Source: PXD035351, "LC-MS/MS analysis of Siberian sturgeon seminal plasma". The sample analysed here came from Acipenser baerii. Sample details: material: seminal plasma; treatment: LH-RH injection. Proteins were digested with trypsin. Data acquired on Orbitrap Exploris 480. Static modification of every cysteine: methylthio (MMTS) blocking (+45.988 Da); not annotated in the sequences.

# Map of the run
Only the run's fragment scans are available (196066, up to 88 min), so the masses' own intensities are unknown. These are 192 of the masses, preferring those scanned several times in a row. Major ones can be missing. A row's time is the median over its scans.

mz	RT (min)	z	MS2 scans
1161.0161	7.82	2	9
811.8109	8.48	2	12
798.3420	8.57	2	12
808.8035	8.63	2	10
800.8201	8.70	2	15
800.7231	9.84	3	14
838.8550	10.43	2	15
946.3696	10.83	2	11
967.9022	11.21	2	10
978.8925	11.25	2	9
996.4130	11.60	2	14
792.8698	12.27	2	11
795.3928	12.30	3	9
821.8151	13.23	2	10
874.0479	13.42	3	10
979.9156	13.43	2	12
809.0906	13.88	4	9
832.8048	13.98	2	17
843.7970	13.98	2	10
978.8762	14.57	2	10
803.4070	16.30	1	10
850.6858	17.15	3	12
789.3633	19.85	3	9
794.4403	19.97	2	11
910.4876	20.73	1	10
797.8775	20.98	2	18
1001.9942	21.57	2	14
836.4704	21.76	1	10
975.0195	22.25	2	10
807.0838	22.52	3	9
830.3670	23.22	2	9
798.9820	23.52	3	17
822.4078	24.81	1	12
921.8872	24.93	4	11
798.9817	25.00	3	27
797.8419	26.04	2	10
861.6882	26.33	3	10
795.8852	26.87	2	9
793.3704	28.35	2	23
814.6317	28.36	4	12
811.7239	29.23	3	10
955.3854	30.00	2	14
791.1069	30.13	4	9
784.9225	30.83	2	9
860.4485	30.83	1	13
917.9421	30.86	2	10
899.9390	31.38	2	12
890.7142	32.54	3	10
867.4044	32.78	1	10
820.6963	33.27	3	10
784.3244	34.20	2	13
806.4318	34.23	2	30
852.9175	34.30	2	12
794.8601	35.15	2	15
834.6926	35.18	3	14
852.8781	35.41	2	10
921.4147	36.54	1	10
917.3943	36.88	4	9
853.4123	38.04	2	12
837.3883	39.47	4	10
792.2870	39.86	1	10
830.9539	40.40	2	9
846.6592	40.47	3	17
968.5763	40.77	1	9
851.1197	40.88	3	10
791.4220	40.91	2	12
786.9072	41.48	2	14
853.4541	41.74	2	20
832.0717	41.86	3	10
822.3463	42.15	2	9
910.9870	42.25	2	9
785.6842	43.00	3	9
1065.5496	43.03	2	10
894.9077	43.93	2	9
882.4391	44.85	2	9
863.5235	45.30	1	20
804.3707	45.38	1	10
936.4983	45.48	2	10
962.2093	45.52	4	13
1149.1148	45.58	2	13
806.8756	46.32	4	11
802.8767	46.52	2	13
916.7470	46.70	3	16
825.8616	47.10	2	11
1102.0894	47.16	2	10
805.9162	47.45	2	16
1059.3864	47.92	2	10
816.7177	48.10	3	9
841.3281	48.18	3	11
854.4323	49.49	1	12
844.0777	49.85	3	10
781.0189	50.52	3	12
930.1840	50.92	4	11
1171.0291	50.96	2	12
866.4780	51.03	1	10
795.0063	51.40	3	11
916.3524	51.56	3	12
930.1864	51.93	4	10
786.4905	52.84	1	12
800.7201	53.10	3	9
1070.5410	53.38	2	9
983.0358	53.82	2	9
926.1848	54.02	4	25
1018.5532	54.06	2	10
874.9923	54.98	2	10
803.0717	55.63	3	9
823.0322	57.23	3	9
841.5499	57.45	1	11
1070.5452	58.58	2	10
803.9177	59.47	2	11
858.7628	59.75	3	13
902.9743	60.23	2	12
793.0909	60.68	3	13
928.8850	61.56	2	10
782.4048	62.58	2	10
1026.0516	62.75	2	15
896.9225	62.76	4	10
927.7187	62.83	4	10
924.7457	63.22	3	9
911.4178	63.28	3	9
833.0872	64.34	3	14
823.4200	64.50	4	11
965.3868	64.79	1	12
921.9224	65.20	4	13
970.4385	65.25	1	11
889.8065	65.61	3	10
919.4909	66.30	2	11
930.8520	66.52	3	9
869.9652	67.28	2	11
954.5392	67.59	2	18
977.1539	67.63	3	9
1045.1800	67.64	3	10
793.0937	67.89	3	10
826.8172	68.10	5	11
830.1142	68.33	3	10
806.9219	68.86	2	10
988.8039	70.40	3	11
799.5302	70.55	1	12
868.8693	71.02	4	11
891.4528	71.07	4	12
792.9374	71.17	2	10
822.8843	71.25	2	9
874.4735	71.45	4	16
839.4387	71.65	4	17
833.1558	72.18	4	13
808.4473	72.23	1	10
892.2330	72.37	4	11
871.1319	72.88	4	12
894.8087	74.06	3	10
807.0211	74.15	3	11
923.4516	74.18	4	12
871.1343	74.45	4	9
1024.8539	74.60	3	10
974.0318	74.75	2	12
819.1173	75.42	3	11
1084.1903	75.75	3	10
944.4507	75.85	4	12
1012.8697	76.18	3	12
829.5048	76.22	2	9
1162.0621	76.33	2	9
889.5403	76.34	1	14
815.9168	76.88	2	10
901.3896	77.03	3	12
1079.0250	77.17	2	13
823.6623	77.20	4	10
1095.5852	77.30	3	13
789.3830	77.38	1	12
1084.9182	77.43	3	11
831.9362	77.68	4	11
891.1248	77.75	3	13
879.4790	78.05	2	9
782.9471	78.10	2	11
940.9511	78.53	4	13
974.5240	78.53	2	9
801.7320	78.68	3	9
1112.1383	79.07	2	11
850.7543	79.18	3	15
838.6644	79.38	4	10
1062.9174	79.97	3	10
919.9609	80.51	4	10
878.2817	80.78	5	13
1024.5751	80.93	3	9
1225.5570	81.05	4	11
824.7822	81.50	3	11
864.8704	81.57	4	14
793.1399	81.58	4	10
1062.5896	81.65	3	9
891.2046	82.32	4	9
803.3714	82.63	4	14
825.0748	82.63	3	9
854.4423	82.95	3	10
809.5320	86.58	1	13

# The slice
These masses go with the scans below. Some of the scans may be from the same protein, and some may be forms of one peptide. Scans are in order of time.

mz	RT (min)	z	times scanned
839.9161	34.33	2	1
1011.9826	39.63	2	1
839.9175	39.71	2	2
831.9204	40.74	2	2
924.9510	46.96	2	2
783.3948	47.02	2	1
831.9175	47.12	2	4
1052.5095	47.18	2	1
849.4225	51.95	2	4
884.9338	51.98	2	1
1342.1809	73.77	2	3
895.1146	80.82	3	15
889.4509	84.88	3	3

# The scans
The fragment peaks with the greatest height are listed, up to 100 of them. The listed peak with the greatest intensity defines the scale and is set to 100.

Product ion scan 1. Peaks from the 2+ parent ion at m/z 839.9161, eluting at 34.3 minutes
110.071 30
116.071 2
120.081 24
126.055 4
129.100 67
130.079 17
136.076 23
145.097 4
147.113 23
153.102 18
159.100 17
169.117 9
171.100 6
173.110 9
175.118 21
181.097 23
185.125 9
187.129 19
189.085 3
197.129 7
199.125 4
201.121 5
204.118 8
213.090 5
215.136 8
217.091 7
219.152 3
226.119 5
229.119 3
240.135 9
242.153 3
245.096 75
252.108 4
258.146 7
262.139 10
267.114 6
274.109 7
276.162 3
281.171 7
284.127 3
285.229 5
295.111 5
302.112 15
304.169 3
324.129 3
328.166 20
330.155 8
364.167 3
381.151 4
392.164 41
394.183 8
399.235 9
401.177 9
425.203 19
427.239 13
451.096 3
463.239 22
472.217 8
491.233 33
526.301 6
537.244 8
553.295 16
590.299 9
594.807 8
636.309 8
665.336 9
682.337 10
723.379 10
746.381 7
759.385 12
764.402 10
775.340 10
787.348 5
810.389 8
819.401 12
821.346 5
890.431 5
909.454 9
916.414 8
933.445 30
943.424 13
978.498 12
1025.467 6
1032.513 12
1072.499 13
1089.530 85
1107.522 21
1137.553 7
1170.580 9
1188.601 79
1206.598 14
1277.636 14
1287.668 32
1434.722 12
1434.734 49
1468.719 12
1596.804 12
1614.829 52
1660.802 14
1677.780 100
Candidates, best first:
* PM[+15.9949]FVVGVNHEKYDK | 90%
* P[+15.9949]MFVVGVNHEKYDK | 10%
The peaks do not settle the modification site.
Protein: Glyceraldehyde-3-phosphate dehydrogenase (EOD39_11521, A0A444UNJ5, Acipenser ruthenus)
Peak assignments for the leading candidate: 110.071 [H immonium] | 120.081 [F immonium] | 129.100 [y1-H2O] | 136.076 [Y immonium] | 147.113 [y1] | 181.097 [b2-CH4SO] | 240.135 [int EK-H2O] | 245.096 [b2] | 252.108 [int NH] | 258.146 [int EK] | 262.139 [y2] | 267.114 [int M[+15.9949]F-CO] | 295.111 [int M[+15.9949]F] | 328.166 [b3-CH4SO] | 364.167 [a3] | 381.151 [int NHE] | 392.164 [b3] | 394.183 [int M[+15.9949]FV] | 425.203 [y3] | 463.239 [a4] | 491.233 [b4] | 526.301 [b5-CH4SO] | 553.295 [y4] | 590.299 [b5] | 594.807 [y10++] | 682.337 [y5] | 746.381 [b7] | 819.401 [y6] | 916.414 [y7-NH3] | 933.445 [y7] | 1032.513 [y8] | 1072.499 [y9-NH3] | 1089.530 [y9] | 1170.580 [y10-H2O] | 1188.601 [y10] | 1287.668 [y11] | 1434.734 [y12] | 1468.719 [b13-CH4SO]

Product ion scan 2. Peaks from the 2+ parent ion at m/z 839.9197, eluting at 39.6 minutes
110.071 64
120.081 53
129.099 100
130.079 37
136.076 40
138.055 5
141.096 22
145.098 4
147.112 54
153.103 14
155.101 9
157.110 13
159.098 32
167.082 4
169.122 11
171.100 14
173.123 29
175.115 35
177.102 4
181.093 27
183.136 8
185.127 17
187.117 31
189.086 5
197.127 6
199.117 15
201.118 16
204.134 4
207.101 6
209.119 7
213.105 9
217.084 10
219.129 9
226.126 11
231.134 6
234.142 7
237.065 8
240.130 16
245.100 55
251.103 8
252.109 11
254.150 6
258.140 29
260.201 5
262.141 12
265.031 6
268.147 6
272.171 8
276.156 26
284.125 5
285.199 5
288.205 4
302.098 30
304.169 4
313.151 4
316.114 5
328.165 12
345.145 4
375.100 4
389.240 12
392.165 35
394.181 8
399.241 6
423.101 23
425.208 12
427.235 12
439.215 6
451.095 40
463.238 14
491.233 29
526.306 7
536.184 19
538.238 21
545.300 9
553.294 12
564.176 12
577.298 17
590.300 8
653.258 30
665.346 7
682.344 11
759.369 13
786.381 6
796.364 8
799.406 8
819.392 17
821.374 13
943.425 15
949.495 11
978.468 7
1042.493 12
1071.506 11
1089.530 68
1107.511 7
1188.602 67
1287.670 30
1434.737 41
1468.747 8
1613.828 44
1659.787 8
Same precursor as scan 1, but 5 min later. The peaks in common include scan 1's y3, y4, y5, y6, y9, y10, y11 and y12.
Candidates, best first:
* PM[+15.9949]FVVGVNHEKYDK | 90%
* P[+15.9949]MFVVGVNHEKYDK | 5%
The peaks do not settle the modification site.
Protein: Glyceraldehyde-3-phosphate dehydrogenase (EOD39_11521, A0A444UNJ5, Acipenser ruthenus)
Peak assignments for the leading candidate: 110.071 [H immonium] | 120.081 [F immonium] | 136.076 [Y immonium] | 147.112 [y1] | 245.100 [b2] | 262.141 [y2] | 328.165 [b3-CH4SO] | 392.165 [b3] | 394.181 [int M[+15.9949]FV] | 425.208 [y3] | 427.235 [b4-CH4SO] | 463.238 [a4] | 491.233 [b4] | 526.306 [b5-CH4SO] | 553.294 [y4] | 590.300 [b5] | 682.344 [y5] | 819.392 [y6] | 1071.506 [y9-H2O] | 1089.530 [y9] | 1188.602 [y10] | 1287.670 [y11] | 1434.737 [y12]

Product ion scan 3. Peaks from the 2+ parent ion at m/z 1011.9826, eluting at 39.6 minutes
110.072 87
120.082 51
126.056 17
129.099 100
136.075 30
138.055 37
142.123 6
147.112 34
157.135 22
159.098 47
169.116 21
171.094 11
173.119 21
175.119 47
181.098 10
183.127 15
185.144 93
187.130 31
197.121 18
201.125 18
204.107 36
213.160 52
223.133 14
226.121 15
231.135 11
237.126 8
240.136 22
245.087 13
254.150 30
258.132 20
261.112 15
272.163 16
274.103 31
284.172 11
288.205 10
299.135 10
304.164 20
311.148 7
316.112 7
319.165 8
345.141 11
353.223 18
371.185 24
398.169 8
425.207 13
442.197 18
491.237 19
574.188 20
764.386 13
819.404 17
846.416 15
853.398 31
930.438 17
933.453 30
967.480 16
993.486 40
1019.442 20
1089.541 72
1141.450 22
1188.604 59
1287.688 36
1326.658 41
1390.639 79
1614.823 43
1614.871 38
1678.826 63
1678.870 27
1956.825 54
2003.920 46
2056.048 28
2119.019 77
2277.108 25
Against scan 2, this peptide measures about 344.13 Da heavier. The peaks in common include that scan's y1, y3, y6, y9, y10 and y11.
Candidates, best first:
* SADAPM[+15.9949]FVVGVNHEKYDK | 95%
Protein: Glyceraldehyde-3-phosphate dehydrogenase (EOD39_11521, A0A444UNJ5, Acipenser ruthenus)
Peak assignments: 110.072 [H immonium] | 120.082 [F immonium] | 136.075 [Y immonium] | 147.112 [y1] | 274.103 [b3] | 345.141 [b4] | 425.207 [y3] | 442.197 [b5] | 491.237 [int PM[+15.9949]FV] | 819.404 [y6] | 930.438 [b17-NH3++] | 933.453 [y7] | 1089.541 [y9] | 1188.604 [y10] | 1287.688 [y11] | 1678.826 [y14]

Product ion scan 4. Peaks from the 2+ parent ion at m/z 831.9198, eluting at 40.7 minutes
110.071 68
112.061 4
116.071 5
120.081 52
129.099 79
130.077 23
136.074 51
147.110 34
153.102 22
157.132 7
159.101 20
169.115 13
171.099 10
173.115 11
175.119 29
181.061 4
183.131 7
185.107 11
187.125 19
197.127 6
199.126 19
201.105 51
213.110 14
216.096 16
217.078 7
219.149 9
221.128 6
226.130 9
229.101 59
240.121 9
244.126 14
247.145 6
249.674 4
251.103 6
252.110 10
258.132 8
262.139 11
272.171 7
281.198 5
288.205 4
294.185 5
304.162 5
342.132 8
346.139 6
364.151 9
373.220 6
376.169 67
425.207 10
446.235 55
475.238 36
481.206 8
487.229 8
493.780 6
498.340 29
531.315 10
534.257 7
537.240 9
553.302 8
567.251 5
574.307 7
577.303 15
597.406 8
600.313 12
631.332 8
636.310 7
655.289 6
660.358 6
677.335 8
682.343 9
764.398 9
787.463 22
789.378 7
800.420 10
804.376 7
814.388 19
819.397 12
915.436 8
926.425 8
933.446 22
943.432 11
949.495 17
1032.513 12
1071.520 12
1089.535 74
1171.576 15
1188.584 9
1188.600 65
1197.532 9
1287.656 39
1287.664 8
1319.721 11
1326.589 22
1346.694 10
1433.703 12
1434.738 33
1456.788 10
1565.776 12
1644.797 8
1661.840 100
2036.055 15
Against scan 1, this peptide measures about 15.99 Da lighter. Recurring here: that scan's y5, y6, y7, y8, y9, y10, y11 and y12. Shifted by that mass: that scan's b2 to 229.101, b3 to 376.169, b4 to 475.238, b5 to 574.307.
Candidates, best first:
* PMFVVGVNHEKYDK | 99%
Protein: Glyceraldehyde-3-phosphate dehydrogenase (EOD39_11521, A0A444UNJ5, Acipenser ruthenus)
Peak assignments: 110.071 [H immonium] | 120.081 [F immonium] | 136.074 [Y immonium] | 147.110 [y1] | 201.105 [a2] | 219.149 [int FV-CO] | 229.101 [b2] | 244.126 [y2-H2O] | 247.145 [int FV] | 252.110 [int NH] | 262.139 [y2] | 376.169 [b3] | 425.207 [y3] | 475.238 [b4] | 553.302 [y4] | 574.307 [b5] | 631.332 [b6] | 682.343 [y5] | 819.397 [y6] | 915.436 [y7-H2O] | 933.446 [y7] | 1032.513 [y8] | 1071.520 [y9-H2O] | 1089.535 [y9] | 1171.576 [y10-NH3] | 1188.600 [y10] | 1287.664 [y11] | 1434.738 [y12] | 1565.776 [y13]

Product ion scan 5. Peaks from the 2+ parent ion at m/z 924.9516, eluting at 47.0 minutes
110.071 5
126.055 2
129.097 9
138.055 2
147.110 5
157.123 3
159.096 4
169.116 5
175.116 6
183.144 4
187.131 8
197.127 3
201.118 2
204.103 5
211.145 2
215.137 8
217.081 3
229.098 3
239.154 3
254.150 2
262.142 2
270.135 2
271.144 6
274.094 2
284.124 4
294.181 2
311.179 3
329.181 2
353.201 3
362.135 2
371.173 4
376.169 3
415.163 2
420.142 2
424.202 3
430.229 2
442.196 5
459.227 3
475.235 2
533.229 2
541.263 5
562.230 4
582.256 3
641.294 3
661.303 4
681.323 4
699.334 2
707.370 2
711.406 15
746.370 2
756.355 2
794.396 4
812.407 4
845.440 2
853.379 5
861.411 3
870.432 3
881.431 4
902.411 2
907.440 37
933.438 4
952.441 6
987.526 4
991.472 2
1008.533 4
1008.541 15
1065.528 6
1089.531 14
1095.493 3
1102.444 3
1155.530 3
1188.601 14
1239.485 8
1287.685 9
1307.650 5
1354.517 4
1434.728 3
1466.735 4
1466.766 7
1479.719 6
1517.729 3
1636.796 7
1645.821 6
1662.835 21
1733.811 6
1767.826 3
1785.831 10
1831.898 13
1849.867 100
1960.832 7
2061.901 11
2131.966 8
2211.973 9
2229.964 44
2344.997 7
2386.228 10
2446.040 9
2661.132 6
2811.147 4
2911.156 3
Against scan 4, this peptide measures about 186.06 Da heavier. Shared peaks include scan 4's y1, y2, y7, y9, y10, y11 and y12. Moved by the same mass: that scan's b2 to 415.163 (b4 here), b3 to 562.230 (b5 here), b4 to 661.303 (b6 here).
Candidates, best first:
* DAPMFVVGVNHEKYDK | 99%
Protein: Glyceraldehyde-3-phosphate dehydrogenase (EOD39_11521, A0A444UNJ5, Acipenser ruthenus)
Peak assignments: 110.071 [H immonium] | 147.110 [y1] | 262.142 [y2] | 284.124 [b3] | 415.163 [b4] | 562.230 [b5] | 661.303 [b6] | 794.396 [b14++] | 933.438 [y7] | 1089.531 [y9] | 1188.601 [y10] | 1287.685 [y11] | 1434.728 [y12] | 1645.821 [y14-NH3] | 1662.835 [y14]

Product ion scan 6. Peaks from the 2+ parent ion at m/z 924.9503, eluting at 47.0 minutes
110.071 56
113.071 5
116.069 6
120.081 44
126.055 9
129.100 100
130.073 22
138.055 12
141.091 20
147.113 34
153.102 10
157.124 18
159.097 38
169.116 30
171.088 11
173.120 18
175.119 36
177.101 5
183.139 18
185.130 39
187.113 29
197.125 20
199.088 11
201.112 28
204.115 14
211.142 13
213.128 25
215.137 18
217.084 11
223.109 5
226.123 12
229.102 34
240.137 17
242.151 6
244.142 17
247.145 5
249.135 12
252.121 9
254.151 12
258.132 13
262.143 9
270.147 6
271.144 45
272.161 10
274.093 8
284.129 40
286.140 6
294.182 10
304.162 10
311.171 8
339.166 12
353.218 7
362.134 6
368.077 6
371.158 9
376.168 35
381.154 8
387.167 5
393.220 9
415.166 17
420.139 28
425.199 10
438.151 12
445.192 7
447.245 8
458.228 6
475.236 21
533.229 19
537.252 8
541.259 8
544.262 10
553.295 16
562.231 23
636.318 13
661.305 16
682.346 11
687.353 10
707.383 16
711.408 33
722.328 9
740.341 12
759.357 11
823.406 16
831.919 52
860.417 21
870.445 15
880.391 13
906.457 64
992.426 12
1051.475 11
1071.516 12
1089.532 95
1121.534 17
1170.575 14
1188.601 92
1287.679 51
The same precursor as scan 5 and at about the same time. Recurring here: scan 5's b4, b5, b6, y1, y2, y9, y10 and y11.
Candidates, best first:
* DAPMFVVGVNHEKYDK | 99%
Protein: Glyceraldehyde-3-phosphate dehydrogenase (EOD39_11521, A0A444UNJ5, Acipenser ruthenus)
Peak assignments: 110.071 [H immonium] | 120.081 [F immonium] | 147.113 [y1] | 262.143 [y2] | 284.129 [b3] | 376.168 [int PMF] | 381.154 [int NHE] | 387.167 [a4] | 415.166 [b4] | 425.199 [y3] | 475.236 [int PMFV] | 553.295 [y4] | 562.231 [b5] | 661.305 [b6] | 682.346 [y5] | 823.406 [y14-NH3++] | 831.919 [y14++] | 1071.516 [y9-H2O] | 1089.532 [y9] | 1170.575 [y10-H2O] | 1188.601 [y10] | 1287.679 [y11]

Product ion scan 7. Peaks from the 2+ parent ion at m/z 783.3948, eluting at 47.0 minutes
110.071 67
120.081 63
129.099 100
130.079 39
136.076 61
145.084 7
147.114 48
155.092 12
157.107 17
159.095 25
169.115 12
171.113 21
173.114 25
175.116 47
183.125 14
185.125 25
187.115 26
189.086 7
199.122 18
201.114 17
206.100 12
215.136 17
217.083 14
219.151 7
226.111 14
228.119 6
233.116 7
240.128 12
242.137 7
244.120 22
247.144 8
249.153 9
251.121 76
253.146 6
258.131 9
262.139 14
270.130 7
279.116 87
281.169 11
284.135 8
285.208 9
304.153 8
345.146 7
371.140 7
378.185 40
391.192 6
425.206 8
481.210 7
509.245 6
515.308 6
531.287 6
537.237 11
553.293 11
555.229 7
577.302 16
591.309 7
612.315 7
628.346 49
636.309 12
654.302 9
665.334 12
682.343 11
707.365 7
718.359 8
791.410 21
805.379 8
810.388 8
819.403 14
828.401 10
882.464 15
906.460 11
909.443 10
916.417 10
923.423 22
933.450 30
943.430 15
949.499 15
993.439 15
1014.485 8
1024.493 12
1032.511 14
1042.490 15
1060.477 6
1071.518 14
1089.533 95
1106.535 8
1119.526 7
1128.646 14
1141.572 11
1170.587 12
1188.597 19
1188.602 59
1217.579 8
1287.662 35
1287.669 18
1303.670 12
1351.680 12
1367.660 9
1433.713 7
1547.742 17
Compared with scan 4, this peptide measures about 97.05 Da lighter. Shared peaks include that scan's y4, y5, y6, y7, y8, y9, y10 and y11. Moved by the same mass: scan 4's b3 to 279.116 (b2 here), b4 to 378.185 (b3 here).
Candidates, best first:
* MFVVGVNHEKYDK | 99%
Protein: Glyceraldehyde-3-phosphate dehydrogenase (EOD39_11521, A0A444UNJ5, Acipenser ruthenus)
Peak assignments: 110.071 [H immonium] | 120.081 [F immonium] | 136.076 [Y immonium] | 147.114 [y1] | 219.151 [int FV-CO] | 247.144 [int FV] | 251.121 [a2] | 262.139 [y2] | 279.116 [b2] | 378.185 [b3] | 425.206 [y3] | 509.245 [int NHEK] | 553.293 [y4] | 682.343 [y5] | 819.403 [y6] | 916.417 [y7-NH3] | 933.450 [y7] | 1014.485 [y8-H2O] | 1032.511 [y8] | 1071.518 [y9-H2O] | 1089.533 [y9] | 1141.572 [b10] | 1170.587 [y10-H2O] | 1188.602 [y10] | 1287.669 [y11]

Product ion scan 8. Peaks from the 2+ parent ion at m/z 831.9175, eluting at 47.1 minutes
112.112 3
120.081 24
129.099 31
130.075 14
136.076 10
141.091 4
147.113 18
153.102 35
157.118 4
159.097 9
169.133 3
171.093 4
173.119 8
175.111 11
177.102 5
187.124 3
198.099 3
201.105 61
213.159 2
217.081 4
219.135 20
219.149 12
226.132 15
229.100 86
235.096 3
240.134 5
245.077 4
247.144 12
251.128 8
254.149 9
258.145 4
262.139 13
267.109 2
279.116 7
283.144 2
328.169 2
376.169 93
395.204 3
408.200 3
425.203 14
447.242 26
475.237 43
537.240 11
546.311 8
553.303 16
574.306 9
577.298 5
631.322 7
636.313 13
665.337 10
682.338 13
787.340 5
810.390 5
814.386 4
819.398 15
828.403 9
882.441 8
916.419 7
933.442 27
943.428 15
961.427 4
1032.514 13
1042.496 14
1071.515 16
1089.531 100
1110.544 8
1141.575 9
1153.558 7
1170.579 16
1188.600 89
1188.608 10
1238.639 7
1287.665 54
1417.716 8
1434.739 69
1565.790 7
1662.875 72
Same precursor as scan 4, but 6 min later. Shared peaks include that scan's y6, y7, y8, y9, y10, y11, y12 and y13.
Candidates, best first:
* PMFVVGVNHEKYDK | 99%
Protein: Glyceraldehyde-3-phosphate dehydrogenase (EOD39_11521, A0A444UNJ5, Acipenser ruthenus)
Peak assignments: 120.081 [F immonium] | 136.076 [Y immonium] | 147.113 [y1] | 201.105 [a2] | 219.149 [int FV-CO] | 229.100 [b2] | 240.134 [int EK-H2O] | 247.144 [int FV] | 258.145 [int EK] | 262.139 [y2] | 267.109 [int HE] | 279.116 [int MF] | 376.169 [b3] | 395.204 [int HEK] | 408.200 [int GVNH] | 425.203 [y3] | 447.242 [a4] | 475.237 [b4] | 546.311 [a5] | 553.303 [y4] | 574.306 [b5] | 631.322 [b6] | 682.338 [y5] | 819.398 [y6] | 916.419 [y7-NH3] | 933.442 [y7] | 1032.514 [y8] | 1071.515 [y9-H2O] | 1089.531 [y9] | 1110.544 [b10] | 1188.600 [y10] | 1238.639 [b11] | 1287.665 [y11] | 1417.716 [y12-NH3] | 1434.739 [y12] | 1565.790 [y13]

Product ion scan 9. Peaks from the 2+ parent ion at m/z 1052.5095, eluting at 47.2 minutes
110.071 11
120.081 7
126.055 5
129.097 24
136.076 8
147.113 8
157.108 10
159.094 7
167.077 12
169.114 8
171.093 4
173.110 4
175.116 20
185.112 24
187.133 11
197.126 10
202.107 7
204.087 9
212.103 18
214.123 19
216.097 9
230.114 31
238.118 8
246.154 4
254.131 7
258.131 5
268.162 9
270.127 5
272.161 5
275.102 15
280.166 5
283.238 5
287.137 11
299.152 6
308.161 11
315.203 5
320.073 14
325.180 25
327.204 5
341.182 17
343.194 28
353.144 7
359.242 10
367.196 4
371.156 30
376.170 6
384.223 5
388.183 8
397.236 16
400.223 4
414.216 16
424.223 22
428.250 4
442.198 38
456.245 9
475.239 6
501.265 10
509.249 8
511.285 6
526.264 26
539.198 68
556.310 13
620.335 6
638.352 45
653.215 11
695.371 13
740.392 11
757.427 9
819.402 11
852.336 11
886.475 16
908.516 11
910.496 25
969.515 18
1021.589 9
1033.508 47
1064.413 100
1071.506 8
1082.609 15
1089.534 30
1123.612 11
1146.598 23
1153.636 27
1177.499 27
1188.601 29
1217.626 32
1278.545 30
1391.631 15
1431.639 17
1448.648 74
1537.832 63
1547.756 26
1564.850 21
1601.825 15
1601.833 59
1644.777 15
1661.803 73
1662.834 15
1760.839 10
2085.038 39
Against scan 5, this peptide measures about 255.12 Da heavier. Recurring here: scan 5's y1, y9, y10 and y14.
Candidates, best first:
* PSADAPMFVVGVNHEKYDK | 70%
Protein: Glyceraldehyde-3-phosphate dehydrogenase (EOD39_11521, A0A444UNJ5, Acipenser ruthenus), if the peptide is right
Peak assignments: 110.071 [H immonium] | 120.081 [F immonium] | 136.076 [Y immonium] | 147.113 [y1] | 238.118 [b3-H2O] | 353.144 [b4-H2O] | 371.156 [b4] | 442.198 [b5] | 819.402 [y6] | 1089.534 [y9] | 1188.601 [y10] | 1661.803 [b16-H2O] | 1662.834 [y14]

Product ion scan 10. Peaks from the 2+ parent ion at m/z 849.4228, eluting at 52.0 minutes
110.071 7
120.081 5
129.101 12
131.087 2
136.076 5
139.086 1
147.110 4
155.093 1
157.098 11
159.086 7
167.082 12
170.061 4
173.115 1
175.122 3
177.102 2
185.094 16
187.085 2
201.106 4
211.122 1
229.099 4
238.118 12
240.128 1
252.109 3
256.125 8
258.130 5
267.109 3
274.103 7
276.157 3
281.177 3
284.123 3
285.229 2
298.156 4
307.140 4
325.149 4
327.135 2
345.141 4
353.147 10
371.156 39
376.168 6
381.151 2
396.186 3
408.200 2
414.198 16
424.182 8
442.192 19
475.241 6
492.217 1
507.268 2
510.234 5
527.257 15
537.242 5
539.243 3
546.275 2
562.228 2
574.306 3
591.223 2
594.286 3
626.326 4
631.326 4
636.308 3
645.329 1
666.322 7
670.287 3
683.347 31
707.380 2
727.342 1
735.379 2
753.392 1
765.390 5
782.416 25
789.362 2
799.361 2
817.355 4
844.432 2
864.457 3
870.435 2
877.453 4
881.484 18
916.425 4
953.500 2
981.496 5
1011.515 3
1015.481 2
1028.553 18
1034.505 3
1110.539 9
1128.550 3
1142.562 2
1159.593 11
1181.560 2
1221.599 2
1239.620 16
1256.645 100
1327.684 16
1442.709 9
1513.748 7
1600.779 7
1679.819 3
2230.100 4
Candidates, best first:
* PSADAPMFVVGVNHEK | 99%
Protein: Glyceraldehyde-3-phosphate dehydrogenase (EOD39_11521, A0A444UNJ5, Acipenser ruthenus)
Peak assignments: 110.071 [H immonium] | 120.081 [F immonium] | 129.101 [y1-H2O] | 147.110 [y1] | 157.098 [a2] | 167.082 [b2-H2O] | 185.094 [b2] | 201.106 [int PM-CO] | 229.099 [int PM] | 238.118 [b3-H2O] | 252.109 [int NH] | 267.109 [int HE] | 274.103 [int SAD] | 276.157 [y2] | 284.123 [int DAP] | 345.141 [int SADA] | 353.147 [b4-H2O] | 371.156 [b4] | 376.168 [int PMF] | 381.151 [int NHE] | 396.186 [y3-NH3] | 408.200 [int GVNH] | 414.198 [a5] | 424.182 [b5-H2O] | 442.192 [b5] | 475.241 [int PMFV] | 510.234 [y4-NH3] | 527.257 [y4] | 539.243 [b6] | 574.306 [int PMFVV] | 626.326 [y5] | 631.326 [int PMFVVG] | 666.322 [y6-NH3] | 670.287 [b7] | 683.347 [y6] | 765.390 [y7-NH3] | 782.416 [y7] | 789.362 [a8] | 817.355 [b8] | 864.457 [y8-NH3] | 881.484 [y8] | 916.425 [b9] | 1028.553 [y9] | 1142.562 [y10-NH3] | 1159.593 [y10] | 1239.620 [y11-NH3] | 1256.645 [y11] | 1327.684 [y12] | 1442.709 [y13] | 1513.748 [y14] | 1600.779 [y15]

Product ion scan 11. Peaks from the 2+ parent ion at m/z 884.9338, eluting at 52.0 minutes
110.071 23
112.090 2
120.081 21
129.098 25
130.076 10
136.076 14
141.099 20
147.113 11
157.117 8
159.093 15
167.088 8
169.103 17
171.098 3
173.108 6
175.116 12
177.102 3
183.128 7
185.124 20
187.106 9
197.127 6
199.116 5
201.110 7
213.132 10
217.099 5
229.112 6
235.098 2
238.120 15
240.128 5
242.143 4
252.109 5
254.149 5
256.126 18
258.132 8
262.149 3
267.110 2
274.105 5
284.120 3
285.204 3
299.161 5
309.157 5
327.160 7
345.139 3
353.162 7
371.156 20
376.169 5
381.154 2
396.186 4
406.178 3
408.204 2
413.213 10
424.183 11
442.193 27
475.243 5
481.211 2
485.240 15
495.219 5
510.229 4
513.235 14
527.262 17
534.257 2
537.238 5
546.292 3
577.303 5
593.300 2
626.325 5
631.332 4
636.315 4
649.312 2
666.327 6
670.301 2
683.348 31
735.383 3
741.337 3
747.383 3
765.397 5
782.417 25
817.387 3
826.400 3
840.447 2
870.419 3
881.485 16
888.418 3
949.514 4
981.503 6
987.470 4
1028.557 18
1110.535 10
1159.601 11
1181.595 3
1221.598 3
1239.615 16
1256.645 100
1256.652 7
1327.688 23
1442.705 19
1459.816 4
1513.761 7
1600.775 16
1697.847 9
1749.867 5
Compared with scan 10, this peptide measures about 71.02 Da heavier. Recurring here: scan 10's y8, y9, y10, y11, y12, y13, y14 and y15.
Candidates, best first:
* APSADAPMFVVGVNHEK | 99%
Protein: Glyceraldehyde-3-phosphate dehydrogenase (EOD39_11521, A0A444UNJ5, Acipenser ruthenus)
Peak assignments: 110.071 [H immonium] | 120.081 [F immonium] | 147.113 [y1] | 238.120 [b3-H2O] | 252.109 [int NH] | 256.126 [b3] | 267.110 [int HE] | 274.105 [int SAD] | 309.157 [b4-H2O] | 327.160 [b4] | 345.139 [int SADA] | 371.156 [int PSAD] | 376.169 [int PMF] | 381.154 [int NHE] | 396.186 [y3-NH3] | 413.213 [y3] | 424.183 [b5-H2O] | 442.193 [b5] | 485.240 [a6] | 495.219 [b6-H2O] | 510.229 [y4-NH3] | 513.235 [b6] | 527.262 [y4] | 626.325 [y5] | 631.332 [int PMFVVG] | 666.327 [y6-NH3] | 683.348 [y6] | 741.337 [b8] | 765.397 [y7-NH3] | 782.417 [y7] | 881.485 [y8] | 987.470 [b10] | 1028.557 [y9] | 1159.601 [y10] | 1239.615 [y11-NH3] | 1256.645 [y11] | 1327.688 [y12] | 1442.705 [y13] | 1513.761 [y14] | 1600.775 [y15] | 1697.847 [y16]

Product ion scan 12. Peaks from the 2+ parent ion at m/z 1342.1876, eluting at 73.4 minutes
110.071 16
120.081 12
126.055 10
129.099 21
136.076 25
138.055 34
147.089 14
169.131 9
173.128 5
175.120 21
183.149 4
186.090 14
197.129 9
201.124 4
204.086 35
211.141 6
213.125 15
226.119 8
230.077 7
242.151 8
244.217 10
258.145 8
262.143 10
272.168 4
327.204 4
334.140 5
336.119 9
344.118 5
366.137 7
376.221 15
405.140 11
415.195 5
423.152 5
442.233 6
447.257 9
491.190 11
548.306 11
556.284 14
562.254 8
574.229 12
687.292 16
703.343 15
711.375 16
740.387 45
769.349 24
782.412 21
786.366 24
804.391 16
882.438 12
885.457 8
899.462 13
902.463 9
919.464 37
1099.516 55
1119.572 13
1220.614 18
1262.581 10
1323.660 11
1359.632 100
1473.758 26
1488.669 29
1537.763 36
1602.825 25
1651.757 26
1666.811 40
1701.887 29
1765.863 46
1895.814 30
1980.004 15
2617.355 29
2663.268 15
Candidates, best first:
* VINDNFTIVEGLM[+15.9949]TTVHAYTATQK as its M+1 isotope | 99%
Protein: Glyceraldehyde-3-phosphate dehydrogenase (EOD39_11521, A0A444UNJ5, Acipenser ruthenus)
Peak assignments: 110.071 [H immonium] | 120.081 [F immonium] | 136.076 [Y immonium] | 258.145 [y2-NH3] | 327.204 [b3] | 344.118 [int NDN] | 376.221 [y3] | 442.233 [b4] | 447.257 [y4] | 491.190 [int NDNF] | 548.306 [y5] | 703.343 [b6] | 711.375 [y6] | 782.412 [y7] | 786.366 [b7-H2O] | 804.391 [b7] | 899.462 [b8-H2O] | 919.464 [y8] | 1119.572 [y10] | 1220.614 [y11] | 1537.763 [y14] | 1602.825 [y15-CH4SO] | 1666.811 [y15] | 1701.887 [y16-CH4SO] | 1765.863 [y16] | 1980.004 [y18]

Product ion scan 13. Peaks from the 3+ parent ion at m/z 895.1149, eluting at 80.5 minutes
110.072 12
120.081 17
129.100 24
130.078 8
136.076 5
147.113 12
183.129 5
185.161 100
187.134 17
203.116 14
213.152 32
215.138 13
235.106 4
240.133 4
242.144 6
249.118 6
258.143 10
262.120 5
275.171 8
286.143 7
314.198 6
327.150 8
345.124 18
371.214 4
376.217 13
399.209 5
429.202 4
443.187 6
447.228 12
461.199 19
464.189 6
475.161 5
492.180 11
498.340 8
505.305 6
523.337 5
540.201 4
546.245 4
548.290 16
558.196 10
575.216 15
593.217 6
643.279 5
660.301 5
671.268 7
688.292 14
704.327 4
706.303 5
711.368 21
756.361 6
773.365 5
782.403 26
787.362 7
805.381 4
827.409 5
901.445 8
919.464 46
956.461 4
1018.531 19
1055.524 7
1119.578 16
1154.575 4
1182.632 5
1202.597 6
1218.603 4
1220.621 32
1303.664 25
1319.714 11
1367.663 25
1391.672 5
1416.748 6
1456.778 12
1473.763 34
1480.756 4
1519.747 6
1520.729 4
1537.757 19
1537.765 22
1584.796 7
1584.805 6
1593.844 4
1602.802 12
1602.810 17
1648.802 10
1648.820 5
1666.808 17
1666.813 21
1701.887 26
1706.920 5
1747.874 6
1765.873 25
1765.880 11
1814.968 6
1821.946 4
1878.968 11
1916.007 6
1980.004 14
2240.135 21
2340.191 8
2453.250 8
Candidates, best first:
* VIN[+0.9840]DNFTIVEGLM[+15.9949]TTVHAYTATQK | 60%
* VINDN[+0.9840]FTIVEGLM[+15.9949]TTVHAYTATQK | 35%
The peaks do not settle the modification site.
Protein: Glyceraldehyde-3-phosphate dehydrogenase (EOD39_11521, A0A444UNJ5, Acipenser ruthenus)
Peak assignments for the leading candidate: 110.072 [H immonium] | 120.081 [F immonium] | 136.076 [Y immonium] | 147.113 [y1] | 215.138 [int TI] | 235.106 [int AY] | 258.143 [y2-NH3] | 262.120 [int NF] | 275.171 [y2] | 376.217 [y3] | 704.327 [b6] | 711.368 [y6] | 782.403 [y7] | 787.362 [b7-H2O] | 919.464 [y8] | 1018.531 [y9] | 1055.524 [y19-NH3++] | 1119.578 [y10] | 1220.621 [y11] | 1303.664 [y12-CH4SO] | 1367.663 [y12] | 1416.748 [y13-CH4SO] | 1473.763 [y14-CH4SO] | 1480.756 [y13] | 1519.747 [y14-H2O] | 1520.729 [y14-NH3] | 1537.765 [y14] | 1602.810 [y15-CH4SO] | 1666.808 [y15] | 1701.887 [y16-CH4SO] | 1765.880 [y16] | 1814.968 [y17-CH4SO] | 1878.968 [y17] | 1916.007 [y18-CH4SO] | 1980.004 [y18]

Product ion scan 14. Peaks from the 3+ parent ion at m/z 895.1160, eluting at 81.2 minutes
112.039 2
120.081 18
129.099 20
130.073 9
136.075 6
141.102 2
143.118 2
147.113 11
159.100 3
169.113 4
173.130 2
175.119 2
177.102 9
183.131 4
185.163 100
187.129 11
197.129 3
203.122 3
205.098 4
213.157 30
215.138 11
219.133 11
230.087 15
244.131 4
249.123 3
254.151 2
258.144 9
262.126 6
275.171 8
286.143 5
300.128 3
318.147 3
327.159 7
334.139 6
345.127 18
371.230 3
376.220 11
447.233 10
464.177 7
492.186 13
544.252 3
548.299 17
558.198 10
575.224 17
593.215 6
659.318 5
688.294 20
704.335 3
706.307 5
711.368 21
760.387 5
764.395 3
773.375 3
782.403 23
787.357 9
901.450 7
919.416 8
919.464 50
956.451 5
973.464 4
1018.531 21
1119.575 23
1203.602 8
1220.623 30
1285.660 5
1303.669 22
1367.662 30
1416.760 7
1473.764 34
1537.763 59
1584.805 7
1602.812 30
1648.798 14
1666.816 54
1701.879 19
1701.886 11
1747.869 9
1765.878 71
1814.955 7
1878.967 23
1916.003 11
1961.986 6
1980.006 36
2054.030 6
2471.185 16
Candidates, best first:
* VIN[+0.9840]DNFTIVEGLM[+15.9949]TTVHAYTATQK | 60%
* VINDN[+0.9840]FTIVEGLM[+15.9949]TTVHAYTATQK | 30%
The peaks do not settle the modification site.
Protein: Glyceraldehyde-3-phosphate dehydrogenase (EOD39_11521, A0A444UNJ5, Acipenser ruthenus)
Peak assignments for the leading candidate: 120.081 [F immonium] | 136.075 [Y immonium] | 147.113 [y1] | 185.163 [a2] | 197.129 [int TI-H2O] | 213.157 [b2] | 215.138 [int TI] | 249.123 [int FT] | 258.144 [y2-NH3] | 275.171 [y2] | 318.147 [int GLM[+15.9949]] | 376.220 [y3] | 548.299 [y5] | 704.335 [b6] | 711.368 [y6] | 760.387 [y14-H2O++] | 764.395 [y7-H2O] | 782.403 [y7] | 787.357 [b7-H2O] | 901.450 [y8-H2O] | 919.464 [y8] | 1018.531 [y9] | 1119.575 [y10] | 1203.602 [b11] | 1220.623 [y11] | 1303.669 [y12-CH4SO] | 1367.662 [y12] | 1473.764 [y14-CH4SO] | 1537.763 [y14] | 1602.812 [y15-CH4SO] | 1648.798 [b15-NH3] | 1666.816 [y15] | 1701.879 [y16-CH4SO] | 1747.869 [b16-NH3] | 1765.878 [y16] | 1814.955 [y17-CH4SO] | 1878.967 [y17] | 1916.003 [y18-CH4SO] | 1961.986 [y18-H2O] | 1980.006 [y18] | 2471.185 [y22]

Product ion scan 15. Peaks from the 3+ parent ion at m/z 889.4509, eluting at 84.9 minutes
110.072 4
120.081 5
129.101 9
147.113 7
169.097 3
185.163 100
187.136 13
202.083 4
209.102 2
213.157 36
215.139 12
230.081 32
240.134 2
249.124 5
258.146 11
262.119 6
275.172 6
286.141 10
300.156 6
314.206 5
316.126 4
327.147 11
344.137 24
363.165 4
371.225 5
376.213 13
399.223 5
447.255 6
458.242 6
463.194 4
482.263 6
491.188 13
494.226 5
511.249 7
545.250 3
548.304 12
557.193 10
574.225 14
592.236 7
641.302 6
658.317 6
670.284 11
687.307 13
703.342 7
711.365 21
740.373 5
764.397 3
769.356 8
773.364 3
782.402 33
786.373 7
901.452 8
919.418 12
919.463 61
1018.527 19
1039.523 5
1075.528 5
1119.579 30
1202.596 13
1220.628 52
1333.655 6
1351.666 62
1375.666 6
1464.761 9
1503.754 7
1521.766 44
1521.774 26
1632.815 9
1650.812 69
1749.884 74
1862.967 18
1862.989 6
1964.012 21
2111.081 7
Candidates, best first:
* VINDNFTIVEGLMTTVHAYTATQK | 99%
Protein: Glyceraldehyde-3-phosphate dehydrogenase (EOD39_11521, A0A444UNJ5, Acipenser ruthenus)
Peak assignments: 110.072 [H immonium] | 120.081 [F immonium] | 129.101 [y1-H2O] | 147.113 [y1] | 185.163 [a2] | 209.102 [int HA] | 213.157 [b2] | 215.139 [int TI] | 249.124 [int FT] | 258.146 [y2-NH3] | 262.119 [int NF] | 275.172 [y2] | 286.141 [int VEG] | 300.156 [int EGL] | 314.206 [int TIV] | 363.165 [int NFT] | 399.223 [int IVEG] | 447.255 [y4] | 491.188 [int NDNF] | 548.304 [y5] | 703.342 [b6] | 711.365 [y6] | 764.397 [y7-H2O] | 782.402 [y7] | 786.373 [b7-H2O] | 901.452 [y8-H2O] | 919.463 [y8] | 1018.527 [y9] | 1119.579 [y10] | 1202.596 [b11] | 1220.628 [y11] | 1333.655 [y12-H2O] | 1351.666 [y12] | 1464.761 [y13] | 1503.754 [y14-H2O] | 1521.774 [y14] | 1632.815 [y15-H2O] | 1650.812 [y15] | 1749.884 [y16] | 1862.967 [y17] | 1964.012 [y18] | 2111.081 [y19]

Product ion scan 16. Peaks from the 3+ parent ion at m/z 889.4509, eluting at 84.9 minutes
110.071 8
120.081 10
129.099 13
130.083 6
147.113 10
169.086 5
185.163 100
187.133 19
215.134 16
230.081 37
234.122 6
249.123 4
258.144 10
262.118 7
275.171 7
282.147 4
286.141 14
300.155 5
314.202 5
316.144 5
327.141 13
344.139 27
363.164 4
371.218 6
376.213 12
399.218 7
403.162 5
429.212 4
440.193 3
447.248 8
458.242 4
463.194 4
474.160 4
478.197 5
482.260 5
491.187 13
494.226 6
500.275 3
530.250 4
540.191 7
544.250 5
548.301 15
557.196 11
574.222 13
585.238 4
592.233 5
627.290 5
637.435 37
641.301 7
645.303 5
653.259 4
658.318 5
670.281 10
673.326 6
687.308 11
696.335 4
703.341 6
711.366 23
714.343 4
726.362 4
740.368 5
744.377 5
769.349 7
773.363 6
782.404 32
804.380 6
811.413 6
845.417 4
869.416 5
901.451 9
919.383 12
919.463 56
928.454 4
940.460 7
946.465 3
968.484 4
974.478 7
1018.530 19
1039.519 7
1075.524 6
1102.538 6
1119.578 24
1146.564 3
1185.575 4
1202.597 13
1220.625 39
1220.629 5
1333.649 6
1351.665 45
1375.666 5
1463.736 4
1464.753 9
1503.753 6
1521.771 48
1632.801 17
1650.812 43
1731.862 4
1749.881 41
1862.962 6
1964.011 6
The same precursor as scan 15 and at about the same time. The peaks in common include that scan's y11, y12, y13, y14, y15, y16, y17 and y18.
Candidates, best first:
* VINDNFTIVEGLMTTVHAYTATQK | 99%
Protein: Glyceraldehyde-3-phosphate dehydrogenase (EOD39_11521, A0A444UNJ5, Acipenser ruthenus)
Peak assignments: 110.071 [H immonium] | 120.081 [F immonium] | 147.113 [y1] | 185.163 [a2] | 234.122 [int NF-CO] | 249.123 [int FT] | 258.144 [y2-NH3] | 262.118 [int NF] | 275.171 [y2] | 282.147 [int EGL-H2O] | 286.141 [int VEG] | 300.155 [int EGL] | 363.164 [int NFT] | 491.187 [int NDNF] | 548.301 [y5] | 703.341 [b6] | 711.366 [y6] | 782.404 [y7] | 804.380 [b7] | 901.451 [y8-H2O] | 919.463 [y8] | 1018.530 [y9] | 1119.578 [y10] | 1185.575 [b11-NH3] | 1202.597 [b11] | 1220.625 [y11] | 1333.649 [y12-H2O] | 1351.665 [y12] | 1464.753 [y13] | 1503.753 [y14-H2O] | 1521.771 [y14] | 1632.801 [y15-H2O] | 1650.812 [y15] | 1731.862 [y16-H2O] | 1749.881 [y16] | 1862.962 [y17] | 1964.011 [y18]

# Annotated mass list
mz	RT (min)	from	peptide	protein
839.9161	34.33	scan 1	PM[+15.9949]FVVGVNHEKYDK (site uncertain)	Glyceraldehyde-3-phosphate dehydrogenase (A0A444UNJ5)
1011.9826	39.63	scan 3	SADAPM[+15.9949]FVVGVNHEKYDK	Glyceraldehyde-3-phosphate dehydrogenase (A0A444UNJ5)
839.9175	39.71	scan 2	PM[+15.9949]FVVGVNHEKYDK (site uncertain)	Glyceraldehyde-3-phosphate dehydrogenase (A0A444UNJ5)
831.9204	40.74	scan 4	PMFVVGVNHEKYDK	Glyceraldehyde-3-phosphate dehydrogenase (A0A444UNJ5)
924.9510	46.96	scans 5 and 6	DAPMFVVGVNHEKYDK	Glyceraldehyde-3-phosphate dehydrogenase (A0A444UNJ5)
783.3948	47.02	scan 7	MFVVGVNHEKYDK	Glyceraldehyde-3-phosphate dehydrogenase (A0A444UNJ5)
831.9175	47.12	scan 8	PMFVVGVNHEKYDK	Glyceraldehyde-3-phosphate dehydrogenase (A0A444UNJ5)
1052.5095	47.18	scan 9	PSADAPMFVVGVNHEKYDK (uncertain)	Glyceraldehyde-3-phosphate dehydrogenase (A0A444UNJ5), if the peptide is right
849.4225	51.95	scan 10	PSADAPMFVVGVNHEK	Glyceraldehyde-3-phosphate dehydrogenase (A0A444UNJ5)
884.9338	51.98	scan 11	APSADAPMFVVGVNHEK	Glyceraldehyde-3-phosphate dehydrogenase (A0A444UNJ5)
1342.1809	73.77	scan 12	VINDNFTIVEGLM[+15.9949]TTVHAYTATQK as its M+1 isotope	Glyceraldehyde-3-phosphate dehydrogenase (A0A444UNJ5)
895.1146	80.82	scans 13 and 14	VIN[+0.9840]DNFTIVEGLM[+15.9949]TTVHAYTATQK (site uncertain)	Glyceraldehyde-3-phosphate dehydrogenase (A0A444UNJ5)
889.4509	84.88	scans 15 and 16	VINDNFTIVEGLMTTVHAYTATQK	Glyceraldehyde-3-phosphate dehydrogenase (A0A444UNJ5)

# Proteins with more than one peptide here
- Scans 1, 2, 3, 4, 5, 6, 7, 8, 10, 11, 12, 13, 14, 15 and 16: 7 peptides of Glyceraldehyde-3-phosphate dehydrogenase (EOD39_11521, A0A444UNJ5, Acipenser ruthenus). These scans cover residues 121-140 and 161-184 of its 333 residues. Scan 9 may belong here too.